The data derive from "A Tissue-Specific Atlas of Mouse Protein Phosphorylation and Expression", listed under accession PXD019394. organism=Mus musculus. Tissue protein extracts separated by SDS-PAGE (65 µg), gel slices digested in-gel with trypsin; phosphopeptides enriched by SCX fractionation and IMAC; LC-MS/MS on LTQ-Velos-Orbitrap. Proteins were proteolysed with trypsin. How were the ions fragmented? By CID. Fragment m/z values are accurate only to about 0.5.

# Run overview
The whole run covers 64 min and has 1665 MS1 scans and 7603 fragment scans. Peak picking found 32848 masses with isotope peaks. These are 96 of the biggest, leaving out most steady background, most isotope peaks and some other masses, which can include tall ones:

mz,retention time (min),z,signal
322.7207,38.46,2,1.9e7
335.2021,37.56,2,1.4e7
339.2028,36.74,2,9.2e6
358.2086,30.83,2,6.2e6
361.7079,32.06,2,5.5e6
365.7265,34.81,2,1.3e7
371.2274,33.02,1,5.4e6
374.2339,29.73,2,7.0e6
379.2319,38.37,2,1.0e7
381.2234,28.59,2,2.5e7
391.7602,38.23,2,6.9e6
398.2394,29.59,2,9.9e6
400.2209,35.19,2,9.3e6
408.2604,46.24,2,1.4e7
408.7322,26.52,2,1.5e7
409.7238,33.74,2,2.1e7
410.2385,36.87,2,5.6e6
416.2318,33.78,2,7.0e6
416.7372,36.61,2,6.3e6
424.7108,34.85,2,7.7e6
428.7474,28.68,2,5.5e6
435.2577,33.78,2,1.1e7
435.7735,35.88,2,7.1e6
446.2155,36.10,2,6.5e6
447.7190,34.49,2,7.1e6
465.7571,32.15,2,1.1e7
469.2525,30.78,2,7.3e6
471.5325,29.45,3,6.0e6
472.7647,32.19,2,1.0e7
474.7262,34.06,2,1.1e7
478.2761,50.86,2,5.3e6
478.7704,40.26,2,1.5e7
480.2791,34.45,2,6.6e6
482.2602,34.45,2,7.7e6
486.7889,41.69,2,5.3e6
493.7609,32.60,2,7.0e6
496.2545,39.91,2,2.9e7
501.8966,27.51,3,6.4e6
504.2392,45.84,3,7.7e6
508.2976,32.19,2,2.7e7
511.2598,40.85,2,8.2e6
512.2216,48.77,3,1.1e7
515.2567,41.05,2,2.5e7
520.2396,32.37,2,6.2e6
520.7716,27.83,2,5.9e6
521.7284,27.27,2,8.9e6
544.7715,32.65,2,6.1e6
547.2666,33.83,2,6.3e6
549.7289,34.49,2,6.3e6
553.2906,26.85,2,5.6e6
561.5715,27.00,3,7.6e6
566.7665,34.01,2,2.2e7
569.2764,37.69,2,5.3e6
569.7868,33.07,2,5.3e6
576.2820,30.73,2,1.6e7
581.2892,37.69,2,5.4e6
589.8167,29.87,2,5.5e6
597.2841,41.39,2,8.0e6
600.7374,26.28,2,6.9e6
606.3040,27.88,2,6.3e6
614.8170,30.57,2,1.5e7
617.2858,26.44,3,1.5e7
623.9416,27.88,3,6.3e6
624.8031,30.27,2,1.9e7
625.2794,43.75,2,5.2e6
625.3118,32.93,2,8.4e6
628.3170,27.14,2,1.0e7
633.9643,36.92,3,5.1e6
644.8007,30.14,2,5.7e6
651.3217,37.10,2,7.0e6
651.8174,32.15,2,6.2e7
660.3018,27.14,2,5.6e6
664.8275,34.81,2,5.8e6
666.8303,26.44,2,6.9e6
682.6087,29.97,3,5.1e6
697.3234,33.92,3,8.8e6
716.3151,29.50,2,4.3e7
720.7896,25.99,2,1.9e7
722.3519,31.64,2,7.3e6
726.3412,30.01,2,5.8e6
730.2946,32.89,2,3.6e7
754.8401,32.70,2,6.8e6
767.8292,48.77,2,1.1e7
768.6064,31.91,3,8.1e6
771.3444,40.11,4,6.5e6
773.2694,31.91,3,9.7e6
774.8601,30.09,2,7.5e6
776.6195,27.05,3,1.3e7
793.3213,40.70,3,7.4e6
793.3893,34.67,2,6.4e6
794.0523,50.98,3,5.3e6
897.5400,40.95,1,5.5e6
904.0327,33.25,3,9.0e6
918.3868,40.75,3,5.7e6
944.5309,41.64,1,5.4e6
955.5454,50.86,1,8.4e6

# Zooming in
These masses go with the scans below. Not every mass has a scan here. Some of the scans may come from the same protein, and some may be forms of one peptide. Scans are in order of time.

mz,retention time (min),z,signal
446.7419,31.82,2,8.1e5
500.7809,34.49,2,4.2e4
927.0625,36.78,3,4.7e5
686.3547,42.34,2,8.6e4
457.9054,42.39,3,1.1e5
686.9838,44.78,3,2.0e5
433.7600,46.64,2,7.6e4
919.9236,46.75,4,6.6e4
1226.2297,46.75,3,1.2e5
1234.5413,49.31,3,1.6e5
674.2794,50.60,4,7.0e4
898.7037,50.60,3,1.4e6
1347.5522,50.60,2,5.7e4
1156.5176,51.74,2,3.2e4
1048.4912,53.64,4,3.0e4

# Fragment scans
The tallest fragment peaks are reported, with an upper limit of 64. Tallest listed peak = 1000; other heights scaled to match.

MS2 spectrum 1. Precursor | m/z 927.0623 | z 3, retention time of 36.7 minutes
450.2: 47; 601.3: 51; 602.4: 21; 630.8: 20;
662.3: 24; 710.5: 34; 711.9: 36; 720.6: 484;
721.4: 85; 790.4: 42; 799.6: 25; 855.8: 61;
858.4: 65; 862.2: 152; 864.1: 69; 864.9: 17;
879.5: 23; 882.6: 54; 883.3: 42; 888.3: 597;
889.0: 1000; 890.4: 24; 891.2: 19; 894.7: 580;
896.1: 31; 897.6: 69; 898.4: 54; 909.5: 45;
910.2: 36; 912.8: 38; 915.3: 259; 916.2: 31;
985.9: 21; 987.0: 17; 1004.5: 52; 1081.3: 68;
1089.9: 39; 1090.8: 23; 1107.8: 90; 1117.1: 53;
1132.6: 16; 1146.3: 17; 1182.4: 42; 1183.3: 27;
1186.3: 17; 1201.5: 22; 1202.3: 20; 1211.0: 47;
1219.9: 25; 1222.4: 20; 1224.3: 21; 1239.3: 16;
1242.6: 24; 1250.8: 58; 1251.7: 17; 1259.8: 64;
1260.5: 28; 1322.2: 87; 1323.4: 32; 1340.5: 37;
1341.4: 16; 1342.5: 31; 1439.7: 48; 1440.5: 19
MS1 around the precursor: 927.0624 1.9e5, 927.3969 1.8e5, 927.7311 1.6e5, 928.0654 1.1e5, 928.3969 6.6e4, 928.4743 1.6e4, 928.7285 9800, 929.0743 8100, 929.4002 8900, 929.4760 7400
Assignments: [(601.3, "y5"), (890.4, "y7"), (1004.5, "y8"), (1439.7, "y12"), (720.6, "y12²⁺"), (799.6, "y14²⁺"), (897.6, "y16²⁺"), (1182.4, "b9"), (1340.5, "b11"), (450.2, "b4-H3PO4"), (1242.6, "b11-H3PO4"), (888.3, "b15²⁺ or b7-H3PO4"), (1107.8, "y19-H2O²⁺ or y19-NH3²⁺"), (894.7, "p-H3PO4³⁺"), (602.4, "y5 iso1"), (1183.3, "b9 iso1"), (1341.4, "b11 iso1"), (1440.5, "y12 iso1")]
Peptide call: SRS[Phospho]HPC[Carbamidomethyl]T[Phospho]PVGTPPLQNC[Carbamidomethyl]EPIESR (about even); alternatively S[Phospho]RSHPC[Carbamidomethyl]T[Phospho]PVGTPPLQNC[Carbamidomethyl]EPIESR (less likely); alternatively SRSHPC[Carbamidomethyl]T[Phospho]PVGT[Phospho]PPLQNC[Carbamidomethyl]EPIESR (less likely)
The doubt is over which residue is modified.

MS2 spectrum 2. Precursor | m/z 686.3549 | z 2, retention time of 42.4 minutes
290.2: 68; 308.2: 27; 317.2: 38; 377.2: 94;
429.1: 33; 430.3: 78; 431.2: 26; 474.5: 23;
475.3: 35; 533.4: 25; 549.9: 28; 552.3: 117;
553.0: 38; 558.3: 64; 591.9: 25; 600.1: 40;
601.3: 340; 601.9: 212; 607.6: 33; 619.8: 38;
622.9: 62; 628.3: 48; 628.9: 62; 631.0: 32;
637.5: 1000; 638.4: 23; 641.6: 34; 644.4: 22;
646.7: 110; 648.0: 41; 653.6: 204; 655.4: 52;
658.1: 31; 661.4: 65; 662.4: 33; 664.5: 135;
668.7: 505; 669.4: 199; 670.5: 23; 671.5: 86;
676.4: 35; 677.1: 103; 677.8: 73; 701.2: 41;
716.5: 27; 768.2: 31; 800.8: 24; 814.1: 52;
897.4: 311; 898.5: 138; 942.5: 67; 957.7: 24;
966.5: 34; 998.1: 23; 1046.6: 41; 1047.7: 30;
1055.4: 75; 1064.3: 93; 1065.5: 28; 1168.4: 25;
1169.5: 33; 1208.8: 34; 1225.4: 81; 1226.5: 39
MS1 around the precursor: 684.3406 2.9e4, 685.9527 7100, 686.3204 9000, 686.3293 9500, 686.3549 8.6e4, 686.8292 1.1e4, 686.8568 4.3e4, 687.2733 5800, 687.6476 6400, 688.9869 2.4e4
Assignments: [(317.2, "y3"), (430.3, "y4"), (558.3, "y5"), (671.5, "y6"), (897.4, "y8"), (1064.3, "y9"), (601.3, "y10²⁺"), (308.2, "b3"), (701.2, "b6"), (942.5, "b8"), (1055.4, "b9"), (1225.4, "b11"), (966.5, "y9-H3PO4"), (1046.6, "y9-H2O"), (552.3, "y10-H3PO4²⁺"), (290.2, "b3-H2O"), (377.2, "b4-H3PO4"), (716.5, "b7-H3PO4"), (637.5, "p-H3PO4²⁺"), (677.1, "p-H2O²⁺"), (431.2, "y4 iso1"), (898.5, "y8 iso1"), (1047.7, "y9-H2O iso1"), (1065.5, "y9 iso1"), (1226.5, "b11 iso1")]
Peptide call: GIHS[Phospho]PEIQLGLK (almost certain)

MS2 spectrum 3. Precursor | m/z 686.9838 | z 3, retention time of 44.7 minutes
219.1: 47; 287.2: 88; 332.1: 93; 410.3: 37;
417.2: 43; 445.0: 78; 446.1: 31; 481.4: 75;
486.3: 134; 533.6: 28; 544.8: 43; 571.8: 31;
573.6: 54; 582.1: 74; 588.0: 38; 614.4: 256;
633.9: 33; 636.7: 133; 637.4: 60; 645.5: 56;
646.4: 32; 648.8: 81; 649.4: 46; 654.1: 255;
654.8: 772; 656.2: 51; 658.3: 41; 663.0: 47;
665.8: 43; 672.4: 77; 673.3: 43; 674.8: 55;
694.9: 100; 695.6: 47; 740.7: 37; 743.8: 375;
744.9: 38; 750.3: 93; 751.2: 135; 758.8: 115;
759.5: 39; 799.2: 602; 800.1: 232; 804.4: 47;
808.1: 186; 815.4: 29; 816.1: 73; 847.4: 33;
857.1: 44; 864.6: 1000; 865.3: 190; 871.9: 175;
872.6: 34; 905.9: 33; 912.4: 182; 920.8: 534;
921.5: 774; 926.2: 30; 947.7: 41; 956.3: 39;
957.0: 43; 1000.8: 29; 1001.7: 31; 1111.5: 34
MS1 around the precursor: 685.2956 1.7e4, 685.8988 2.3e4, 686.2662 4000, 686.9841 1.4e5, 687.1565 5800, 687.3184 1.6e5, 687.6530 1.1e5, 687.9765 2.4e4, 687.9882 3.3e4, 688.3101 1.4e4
Assignments: [(486.3, "y5"), (636.7, "y13²⁺"), (743.8, "y15²⁺"), (808.1, "y16²⁺"), (920.8, "y18²⁺"), (614.4, "y18³⁺"), (219.1, "b2"), (287.2, "b5²⁺"), (672.4, "b6"), (758.8, "y16-H3PO4²⁺"), (871.9, "y18-H3PO4²⁺"), (417.2, "a4"), (332.1, "y3 or b3"), (864.6, "y17²⁺ or b17²⁺"), (912.4, "y18-NH3²⁺ or y18-H2O²⁺"), (654.8, "p-H3PO4³⁺"), (673.3, "b6 iso1")]
Peptide call: FALLQVDS[Phospho]GSGSDSEPGKGK (less likely); alternatively FALLQVDSGSGSDS[Phospho]EPGKGK (less likely); alternatively FALLQVDSGS[Phospho]GSDSEPGKGK (less likely); alternatively FALLQVDSGSGS[Phospho]DSEPGKGK (less likely)
The doubt is over which residue is modified.

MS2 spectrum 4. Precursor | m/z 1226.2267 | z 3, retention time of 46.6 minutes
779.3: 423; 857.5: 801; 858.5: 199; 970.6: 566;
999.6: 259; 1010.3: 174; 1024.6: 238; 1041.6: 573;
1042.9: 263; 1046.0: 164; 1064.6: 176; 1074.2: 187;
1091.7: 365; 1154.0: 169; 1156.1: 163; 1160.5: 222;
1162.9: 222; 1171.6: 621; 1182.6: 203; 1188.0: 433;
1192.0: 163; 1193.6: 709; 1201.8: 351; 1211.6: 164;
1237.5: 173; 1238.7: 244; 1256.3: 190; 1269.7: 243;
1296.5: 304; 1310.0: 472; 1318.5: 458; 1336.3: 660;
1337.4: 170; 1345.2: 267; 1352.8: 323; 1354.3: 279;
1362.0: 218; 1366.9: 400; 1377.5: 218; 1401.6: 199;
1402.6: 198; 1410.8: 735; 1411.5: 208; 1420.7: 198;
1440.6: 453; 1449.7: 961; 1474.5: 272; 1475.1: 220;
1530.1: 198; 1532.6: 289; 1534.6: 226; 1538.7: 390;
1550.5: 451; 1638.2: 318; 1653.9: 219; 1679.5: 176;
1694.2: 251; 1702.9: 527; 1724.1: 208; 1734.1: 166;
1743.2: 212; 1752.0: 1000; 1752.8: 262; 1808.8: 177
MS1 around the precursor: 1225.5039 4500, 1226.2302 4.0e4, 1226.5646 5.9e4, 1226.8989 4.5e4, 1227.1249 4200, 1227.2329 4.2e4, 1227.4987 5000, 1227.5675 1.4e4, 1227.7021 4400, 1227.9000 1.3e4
Assignments: [(857.5, "y7"), (970.6, "y8"), (1041.6, "y9"), (1237.5, "y11"), (1366.9, "y12"), (999.6, "y17²⁺"), (1377.5, "y24²⁺"), (1449.7, "y26²⁺"), (1534.6, "y28²⁺"), (779.3, "b7"), (1550.5, "b15"), (1808.8, "b17"), (1091.7, "b20²⁺"), (1156.1, "b21²⁺"), (1318.5, "b24²⁺"), (1354.3, "b25²⁺"), (1410.8, "b26²⁺"), (1538.7, "b28²⁺"), (1638.2, "b30²⁺"), (1752.0, "b32²⁺"), (1024.6, "y9-NH3"), (1238.7, "b13-H3PO4"), (1420.7, "b14-NH3"), (1211.6, "b22-H2O²⁺"), (1345.2, "b25-H2O²⁺"), (1362.0, "b26-H3PO4²⁺"), (1401.6, "b26-H2O²⁺"), (1193.6, "p-H3PO4³⁺"), (858.5, "y7 iso1")]
Peptide call: RGNNS[Phospho]AVGSNADLTIEEDEEEEPVALQQAQQVR (highly likely)

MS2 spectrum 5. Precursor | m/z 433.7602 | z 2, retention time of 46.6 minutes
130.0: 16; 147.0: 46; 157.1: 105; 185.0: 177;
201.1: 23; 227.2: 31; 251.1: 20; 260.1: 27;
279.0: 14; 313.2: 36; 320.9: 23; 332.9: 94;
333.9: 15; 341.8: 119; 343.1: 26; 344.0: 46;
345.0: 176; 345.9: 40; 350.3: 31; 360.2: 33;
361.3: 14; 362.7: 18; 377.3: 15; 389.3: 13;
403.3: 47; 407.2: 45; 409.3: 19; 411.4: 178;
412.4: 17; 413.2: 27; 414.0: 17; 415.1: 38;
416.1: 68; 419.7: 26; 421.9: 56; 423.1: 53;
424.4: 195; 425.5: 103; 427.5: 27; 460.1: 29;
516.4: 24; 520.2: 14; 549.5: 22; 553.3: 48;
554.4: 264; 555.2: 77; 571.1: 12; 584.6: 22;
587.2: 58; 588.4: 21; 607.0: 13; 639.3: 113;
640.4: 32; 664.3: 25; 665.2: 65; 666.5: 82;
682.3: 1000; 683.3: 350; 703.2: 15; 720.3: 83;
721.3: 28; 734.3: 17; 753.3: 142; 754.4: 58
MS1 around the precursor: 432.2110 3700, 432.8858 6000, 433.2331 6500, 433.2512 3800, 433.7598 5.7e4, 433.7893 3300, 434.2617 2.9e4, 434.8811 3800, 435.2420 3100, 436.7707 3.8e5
Assignments: [(147.0, "y1"), (260.1, "y2"), (407.2, "y3"), (554.4, "y4"), (682.3, "y5"), (341.8, "y5²⁺"), (753.3, "y6"), (185.0, "b2"), (313.2, "b3"), (460.1, "b4"), (720.3, "b6"), (664.3, "y5-H2O"), (665.2, "y5-NH3"), (157.1, "a2"), (555.2, "y4 iso1"), (683.3, "y5 iso1"), (721.3, "b6 iso1"), (754.4, "y6 iso1")]
Peptide call: LAQFFLK (almost certain)

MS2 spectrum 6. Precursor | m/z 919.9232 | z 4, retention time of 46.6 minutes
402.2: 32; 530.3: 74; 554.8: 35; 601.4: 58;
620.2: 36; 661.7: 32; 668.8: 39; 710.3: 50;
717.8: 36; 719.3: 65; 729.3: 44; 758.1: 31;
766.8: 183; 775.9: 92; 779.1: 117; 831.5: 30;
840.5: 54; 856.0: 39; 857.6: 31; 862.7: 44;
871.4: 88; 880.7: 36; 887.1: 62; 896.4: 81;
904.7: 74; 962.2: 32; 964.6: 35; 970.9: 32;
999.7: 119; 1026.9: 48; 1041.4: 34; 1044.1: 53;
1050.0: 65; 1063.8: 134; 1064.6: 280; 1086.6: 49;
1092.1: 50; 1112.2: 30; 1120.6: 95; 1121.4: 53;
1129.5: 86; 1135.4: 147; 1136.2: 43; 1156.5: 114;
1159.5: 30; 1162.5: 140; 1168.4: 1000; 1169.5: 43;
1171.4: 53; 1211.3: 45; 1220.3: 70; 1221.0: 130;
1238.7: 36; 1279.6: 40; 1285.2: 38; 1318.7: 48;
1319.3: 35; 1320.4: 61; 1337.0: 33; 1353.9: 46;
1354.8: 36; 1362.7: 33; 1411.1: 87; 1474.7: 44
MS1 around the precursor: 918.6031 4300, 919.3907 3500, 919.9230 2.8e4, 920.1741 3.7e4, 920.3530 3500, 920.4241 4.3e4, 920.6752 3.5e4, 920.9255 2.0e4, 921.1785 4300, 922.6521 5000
The same neutral mass as scan 4, at another charge and at about the same time. Recurring here: scan 4's b7, y7 and y17²⁺.
Assignments: [(402.2, "y3"), (530.3, "y4"), (601.4, "y5"), (729.3, "y6"), (857.6, "y7"), (999.7, "y17²⁺"), (1063.8, "y18²⁺"), (1120.6, "y19²⁺"), (1285.2, "y22²⁺"), (779.1, "b7"), (719.3, "b14²⁺"), (775.9, "b15²⁺"), (1026.9, "b19²⁺"), (1474.7, "b27²⁺"), (1168.4, "b32³⁺"), (1238.7, "b13-H3PO4"), (766.8, "b15-H2O²⁺"), (856.0, "b17-H3PO4²⁺"), (1162.5, "y20-NH3²⁺ or y20-H2O²⁺")]
Peptide call: RGNNS[Phospho]AVGSNADLTIEEDEEEEPVALQQAQQVR (about even); alternatively RGNNSAVGS[Phospho]NADLTIEEDEEEEPVALQQAQQVR (less likely)
The doubt is over which residue is modified.

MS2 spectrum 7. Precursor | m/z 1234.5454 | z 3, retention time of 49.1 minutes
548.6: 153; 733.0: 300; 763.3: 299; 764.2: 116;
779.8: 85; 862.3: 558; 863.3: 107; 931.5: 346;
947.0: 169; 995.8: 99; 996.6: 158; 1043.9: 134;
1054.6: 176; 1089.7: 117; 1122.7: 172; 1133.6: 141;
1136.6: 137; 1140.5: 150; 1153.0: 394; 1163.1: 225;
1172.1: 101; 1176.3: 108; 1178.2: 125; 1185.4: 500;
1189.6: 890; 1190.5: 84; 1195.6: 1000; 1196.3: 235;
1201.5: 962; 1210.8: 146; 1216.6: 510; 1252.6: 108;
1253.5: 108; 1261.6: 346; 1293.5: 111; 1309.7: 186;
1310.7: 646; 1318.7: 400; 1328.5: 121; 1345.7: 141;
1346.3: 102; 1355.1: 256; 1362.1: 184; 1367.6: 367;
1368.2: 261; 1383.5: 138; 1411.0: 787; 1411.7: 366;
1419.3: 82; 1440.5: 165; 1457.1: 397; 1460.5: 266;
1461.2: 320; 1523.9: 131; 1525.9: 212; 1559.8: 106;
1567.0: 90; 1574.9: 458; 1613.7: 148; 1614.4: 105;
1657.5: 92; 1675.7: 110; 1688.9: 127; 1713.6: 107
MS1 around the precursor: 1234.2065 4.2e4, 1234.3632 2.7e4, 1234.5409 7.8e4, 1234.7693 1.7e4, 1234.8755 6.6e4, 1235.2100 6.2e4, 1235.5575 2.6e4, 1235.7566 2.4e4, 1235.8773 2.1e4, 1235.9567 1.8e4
Assignments: [(1054.6, "y17²⁺"), (1133.6, "y19²⁺"), (1310.7, "y22²⁺"), (1367.6, "y23²⁺"), (1411.0, "y24²⁺"), (1460.5, "y25²⁺"), (1574.9, "y27²⁺"), (1713.6, "b30²⁺"), (1318.7, "y23-H3PO4²⁺"), (1362.1, "y24-H3PO4²⁺"), (1525.9, "y27-H3PO4²⁺"), (763.3, "b7-H2O"), (1153.0, "b22-H2O²⁺ or b31-H3PO4³⁺"), (1261.6, "y22-H3PO4²⁺ or y21²⁺"), (1201.5, "p-H3PO4³⁺"), (764.2, "b7-H2O iso1")]
Peptide call: ENPVLDIVSNPEQSAVEQGDSNS[Phospho]S[Phospho]FNEHLKEK selected as M+1 (less likely); alternatively ENPVLDIVSNPEQSAVEQGDS[Phospho]NSS[Phospho]FNEHLKEK selected as M+1 (less likely); alternatively ENPVLDIVSNPEQSAVEQGDS[Phospho]NS[Phospho]SFNEHLKEK selected as M+1 (less likely); alternatively ENPVLDIVSNPEQS[Phospho]AVEQGDSNSS[Phospho]FNEHLKEK selected as M+1 (less likely)
The doubt is over which residue is modified.

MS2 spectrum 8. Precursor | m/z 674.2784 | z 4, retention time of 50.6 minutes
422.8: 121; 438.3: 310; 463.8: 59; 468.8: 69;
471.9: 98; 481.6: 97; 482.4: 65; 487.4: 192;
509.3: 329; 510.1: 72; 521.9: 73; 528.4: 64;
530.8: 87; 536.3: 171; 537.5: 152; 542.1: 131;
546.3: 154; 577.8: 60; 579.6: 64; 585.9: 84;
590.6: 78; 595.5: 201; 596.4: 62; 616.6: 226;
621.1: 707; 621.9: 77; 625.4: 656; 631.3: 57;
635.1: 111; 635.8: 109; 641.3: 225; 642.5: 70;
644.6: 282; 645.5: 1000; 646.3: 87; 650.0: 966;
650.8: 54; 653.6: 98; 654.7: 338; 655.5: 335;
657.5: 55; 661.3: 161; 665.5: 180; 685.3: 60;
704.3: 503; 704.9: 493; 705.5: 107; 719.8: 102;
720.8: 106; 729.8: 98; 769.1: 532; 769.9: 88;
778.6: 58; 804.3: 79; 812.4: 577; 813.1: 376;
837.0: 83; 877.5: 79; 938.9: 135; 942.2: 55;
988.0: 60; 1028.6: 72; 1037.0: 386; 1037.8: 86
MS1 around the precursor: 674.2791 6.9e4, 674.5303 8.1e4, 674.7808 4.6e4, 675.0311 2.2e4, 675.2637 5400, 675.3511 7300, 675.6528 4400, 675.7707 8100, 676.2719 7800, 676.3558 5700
Assignments: [(509.3, "y4"), (468.8, "y8²⁺"), (654.7, "y11²⁺"), (704.3, "y12²⁺"), (769.1, "y13²⁺"), (812.4, "y14²⁺"), (542.1, "y14³⁺"), (942.2, "b8"), (471.9, "b8²⁺"), (653.6, "b17³⁺"), (1037.0, "b18²⁺"), (422.8, "b8-H3PO4²⁺"), (487.4, "b9-H3PO4²⁺"), (530.8, "b10-H3PO4²⁺"), (595.5, "b11-H3PO4²⁺"), (988.0, "b18-H3PO4²⁺"), (644.6, "b11²⁺ or b12-H3PO4²⁺"), (650.0, "p-H3PO4⁴⁺"), (510.1, "y4 iso1")]
Peptide call: GQLHGS[Phospho]S[Phospho]DESEVENEAKDIFSQK (almost certain)

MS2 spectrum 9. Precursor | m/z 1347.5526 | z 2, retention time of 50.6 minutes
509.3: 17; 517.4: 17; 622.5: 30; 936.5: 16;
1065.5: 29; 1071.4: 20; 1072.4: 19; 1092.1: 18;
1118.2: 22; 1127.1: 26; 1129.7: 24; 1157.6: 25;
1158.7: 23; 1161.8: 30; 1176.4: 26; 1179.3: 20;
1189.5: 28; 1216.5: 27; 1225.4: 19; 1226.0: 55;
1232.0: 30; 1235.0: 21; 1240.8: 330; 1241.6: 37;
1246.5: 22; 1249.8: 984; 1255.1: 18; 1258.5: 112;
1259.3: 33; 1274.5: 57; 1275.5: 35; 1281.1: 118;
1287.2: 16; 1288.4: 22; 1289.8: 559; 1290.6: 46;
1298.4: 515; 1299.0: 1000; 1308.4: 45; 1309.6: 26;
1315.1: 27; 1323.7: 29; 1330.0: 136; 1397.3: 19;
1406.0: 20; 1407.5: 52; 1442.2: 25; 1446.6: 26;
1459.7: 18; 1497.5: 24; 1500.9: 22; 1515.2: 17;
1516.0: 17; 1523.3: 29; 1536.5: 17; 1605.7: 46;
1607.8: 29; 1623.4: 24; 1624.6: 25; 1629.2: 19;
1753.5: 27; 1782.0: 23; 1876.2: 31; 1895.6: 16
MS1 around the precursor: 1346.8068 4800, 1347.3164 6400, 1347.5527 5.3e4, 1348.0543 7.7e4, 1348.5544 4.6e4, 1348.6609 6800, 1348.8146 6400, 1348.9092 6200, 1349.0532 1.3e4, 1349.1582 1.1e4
Assignments: [(622.5, "y5"), (936.5, "y8"), (1065.5, "y9"), (1308.4, "y11"), (1407.5, "y12"), (1071.4, "b9"), (1287.2, "b11"), (1605.7, "y14-H2O"), (1288.4, "b12-H3PO4"), (1497.5, "b13-H2O"), (1259.3, "a11"), (1299.0, "p-H3PO4²⁺")]
Peptide call: GQLHGS[Phospho]S[Phospho]DESEVENEAKDIFSQK (more likely than not); alternatively GQLHGSS[Phospho]DES[Phospho]EVENEAKDIFSQK (less likely); alternatively GQLHGS[Phospho]SDES[Phospho]EVENEAKDIFSQK (less likely)
The doubt is over which residue is modified.

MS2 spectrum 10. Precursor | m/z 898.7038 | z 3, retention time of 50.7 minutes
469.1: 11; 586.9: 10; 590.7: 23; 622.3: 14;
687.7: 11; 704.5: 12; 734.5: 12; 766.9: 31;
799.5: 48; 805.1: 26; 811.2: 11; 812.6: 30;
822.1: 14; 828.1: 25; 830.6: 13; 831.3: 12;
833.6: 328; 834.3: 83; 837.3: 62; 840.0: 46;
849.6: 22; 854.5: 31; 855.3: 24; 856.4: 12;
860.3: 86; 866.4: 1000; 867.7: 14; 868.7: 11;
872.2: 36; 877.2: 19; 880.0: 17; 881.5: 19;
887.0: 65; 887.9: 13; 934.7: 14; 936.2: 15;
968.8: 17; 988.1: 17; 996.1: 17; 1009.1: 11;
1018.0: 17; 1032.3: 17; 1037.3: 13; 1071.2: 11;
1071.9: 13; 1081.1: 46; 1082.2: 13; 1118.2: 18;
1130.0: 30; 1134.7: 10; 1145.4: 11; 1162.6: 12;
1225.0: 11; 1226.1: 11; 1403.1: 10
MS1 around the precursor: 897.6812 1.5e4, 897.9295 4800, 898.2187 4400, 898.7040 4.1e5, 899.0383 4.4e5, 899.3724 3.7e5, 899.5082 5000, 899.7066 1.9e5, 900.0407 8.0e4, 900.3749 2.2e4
Assignments: [(812.6, "y14²⁺"), (1130.0, "y19²⁺"), (799.5, "y20³⁺"), (837.3, "y21³⁺"), (1081.1, "y19-H3PO4²⁺"), (866.4, "p-H3PO4³⁺")]
Peptide call: GQLHGS[Phospho]S[Phospho]DESEVENEAKDIFSQK (highly likely); alternatively GQLHGS[Phospho]SDES[Phospho]EVENEAKDIFSQK (less likely)
The doubt is over which residue is modified.

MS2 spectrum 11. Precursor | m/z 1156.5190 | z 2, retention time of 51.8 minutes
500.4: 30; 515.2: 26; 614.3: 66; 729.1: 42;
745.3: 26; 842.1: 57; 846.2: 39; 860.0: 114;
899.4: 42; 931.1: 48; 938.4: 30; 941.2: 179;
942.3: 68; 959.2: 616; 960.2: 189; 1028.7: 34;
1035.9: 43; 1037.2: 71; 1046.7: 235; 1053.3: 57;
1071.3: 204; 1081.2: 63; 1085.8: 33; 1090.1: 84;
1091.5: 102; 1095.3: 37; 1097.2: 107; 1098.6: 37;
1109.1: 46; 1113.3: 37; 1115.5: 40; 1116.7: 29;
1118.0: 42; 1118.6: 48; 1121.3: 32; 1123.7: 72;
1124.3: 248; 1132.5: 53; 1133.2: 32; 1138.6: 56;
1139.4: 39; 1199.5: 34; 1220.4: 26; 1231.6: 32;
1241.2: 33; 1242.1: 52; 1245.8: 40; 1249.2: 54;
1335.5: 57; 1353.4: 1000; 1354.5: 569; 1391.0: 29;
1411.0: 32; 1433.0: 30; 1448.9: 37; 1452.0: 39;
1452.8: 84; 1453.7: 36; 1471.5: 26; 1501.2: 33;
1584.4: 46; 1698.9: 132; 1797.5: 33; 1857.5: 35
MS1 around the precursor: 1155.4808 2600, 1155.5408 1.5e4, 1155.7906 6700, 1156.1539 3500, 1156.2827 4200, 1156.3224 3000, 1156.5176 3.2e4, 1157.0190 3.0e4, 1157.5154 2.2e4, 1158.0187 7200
Assignments: no assignments
Peptide call: unknown

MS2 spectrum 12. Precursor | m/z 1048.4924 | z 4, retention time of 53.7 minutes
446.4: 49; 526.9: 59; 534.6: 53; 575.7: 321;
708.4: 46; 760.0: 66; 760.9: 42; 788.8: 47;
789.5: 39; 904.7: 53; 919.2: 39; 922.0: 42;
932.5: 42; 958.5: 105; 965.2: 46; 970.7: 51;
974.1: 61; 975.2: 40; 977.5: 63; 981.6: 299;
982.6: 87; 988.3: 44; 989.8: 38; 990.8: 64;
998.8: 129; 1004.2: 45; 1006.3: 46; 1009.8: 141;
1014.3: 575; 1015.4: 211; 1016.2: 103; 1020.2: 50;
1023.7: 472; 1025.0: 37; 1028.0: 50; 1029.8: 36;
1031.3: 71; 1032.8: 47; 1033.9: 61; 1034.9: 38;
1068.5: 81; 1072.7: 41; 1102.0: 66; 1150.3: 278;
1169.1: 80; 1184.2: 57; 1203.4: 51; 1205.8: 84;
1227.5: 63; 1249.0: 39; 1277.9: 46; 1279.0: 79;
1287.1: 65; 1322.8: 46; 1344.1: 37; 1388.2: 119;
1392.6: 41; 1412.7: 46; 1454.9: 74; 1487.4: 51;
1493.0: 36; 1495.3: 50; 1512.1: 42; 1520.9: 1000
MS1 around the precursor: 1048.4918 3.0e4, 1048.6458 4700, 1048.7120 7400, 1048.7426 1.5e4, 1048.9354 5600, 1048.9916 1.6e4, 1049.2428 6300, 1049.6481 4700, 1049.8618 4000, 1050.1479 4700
Assignments: [(575.7, "y5"), (1279.0, "y12"), (1205.8, "y24-H3PO4²⁺"), (1014.3, "b31-H3PO4³⁺")]
Peptide call: GVHKEGS[Phospho]LGDELLPLGYAEPEPQEGASAGAPS[Phospho]PTLELASR selected as M+1 (about even); alternatively GVHKEGSLGDELLPLGY[Phospho]AEPEPQEGASAGAPS[Phospho]PTLELASR selected as M+1 (less likely); alternatively GVHKEGSLGDELLPLGYAEPEPQEGAS[Phospho]AGAPS[Phospho]PTLELASR selected as M+1 (less likely)
The doubt is over which residue is modified.

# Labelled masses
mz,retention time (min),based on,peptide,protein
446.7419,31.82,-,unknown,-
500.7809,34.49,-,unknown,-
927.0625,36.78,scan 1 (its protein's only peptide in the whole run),SRS[Phospho]HPC[Carbamidomethyl]T[Phospho]PVGTPPLQNC[Carbamidomethyl]EPIESR (site uncertain),Efcab6 (rests on one peptide)
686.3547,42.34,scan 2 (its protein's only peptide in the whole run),GIHS[Phospho]PEIQLGLK,Ankrd31 (rests on one peptide)
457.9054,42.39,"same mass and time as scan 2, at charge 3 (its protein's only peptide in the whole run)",GIHS[Phospho]PEIQLGLK,Ankrd31 (rests on one peptide)
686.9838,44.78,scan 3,FALLQVDS[Phospho]GSGSDSEPGKGK (site uncertain),Gkap1
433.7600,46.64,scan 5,LAQFFLK,Pask
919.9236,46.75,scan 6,RGNNS[Phospho]AVGSNADLTIEEDEEEEPVALQQAQQVR (site uncertain),Cavin2
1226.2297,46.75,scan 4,RGNNS[Phospho]AVGSNADLTIEEDEEEEPVALQQAQQVR,Cavin2
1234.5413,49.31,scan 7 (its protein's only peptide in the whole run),ENPVLDIVSNPEQSAVEQGDSNS[Phospho]S[Phospho]FNEHLKEK selected as M+1 (only a guess),"Tp53bp1, if the peptide is right (rests on one peptide)"
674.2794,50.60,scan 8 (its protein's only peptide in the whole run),GQLHGS[Phospho]S[Phospho]DESEVENEAKDIFSQK,Utp18 (rests on one peptide)
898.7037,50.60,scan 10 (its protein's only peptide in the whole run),GQLHGS[Phospho]S[Phospho]DESEVENEAKDIFSQK (site uncertain),Utp18 (rests on one peptide)
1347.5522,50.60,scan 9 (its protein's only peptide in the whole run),GQLHGS[Phospho]S[Phospho]DESEVENEAKDIFSQK (site uncertain),Utp18 (rests on one peptide)
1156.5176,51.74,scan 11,unknown,-
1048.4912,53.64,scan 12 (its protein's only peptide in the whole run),GVHKEGS[Phospho]LGDELLPLGYAEPEPQEGASAGAPS[Phospho]PTLELASR selected as M+1 (uncertain),"Kctd12, if the peptide is right (rests on one peptide)"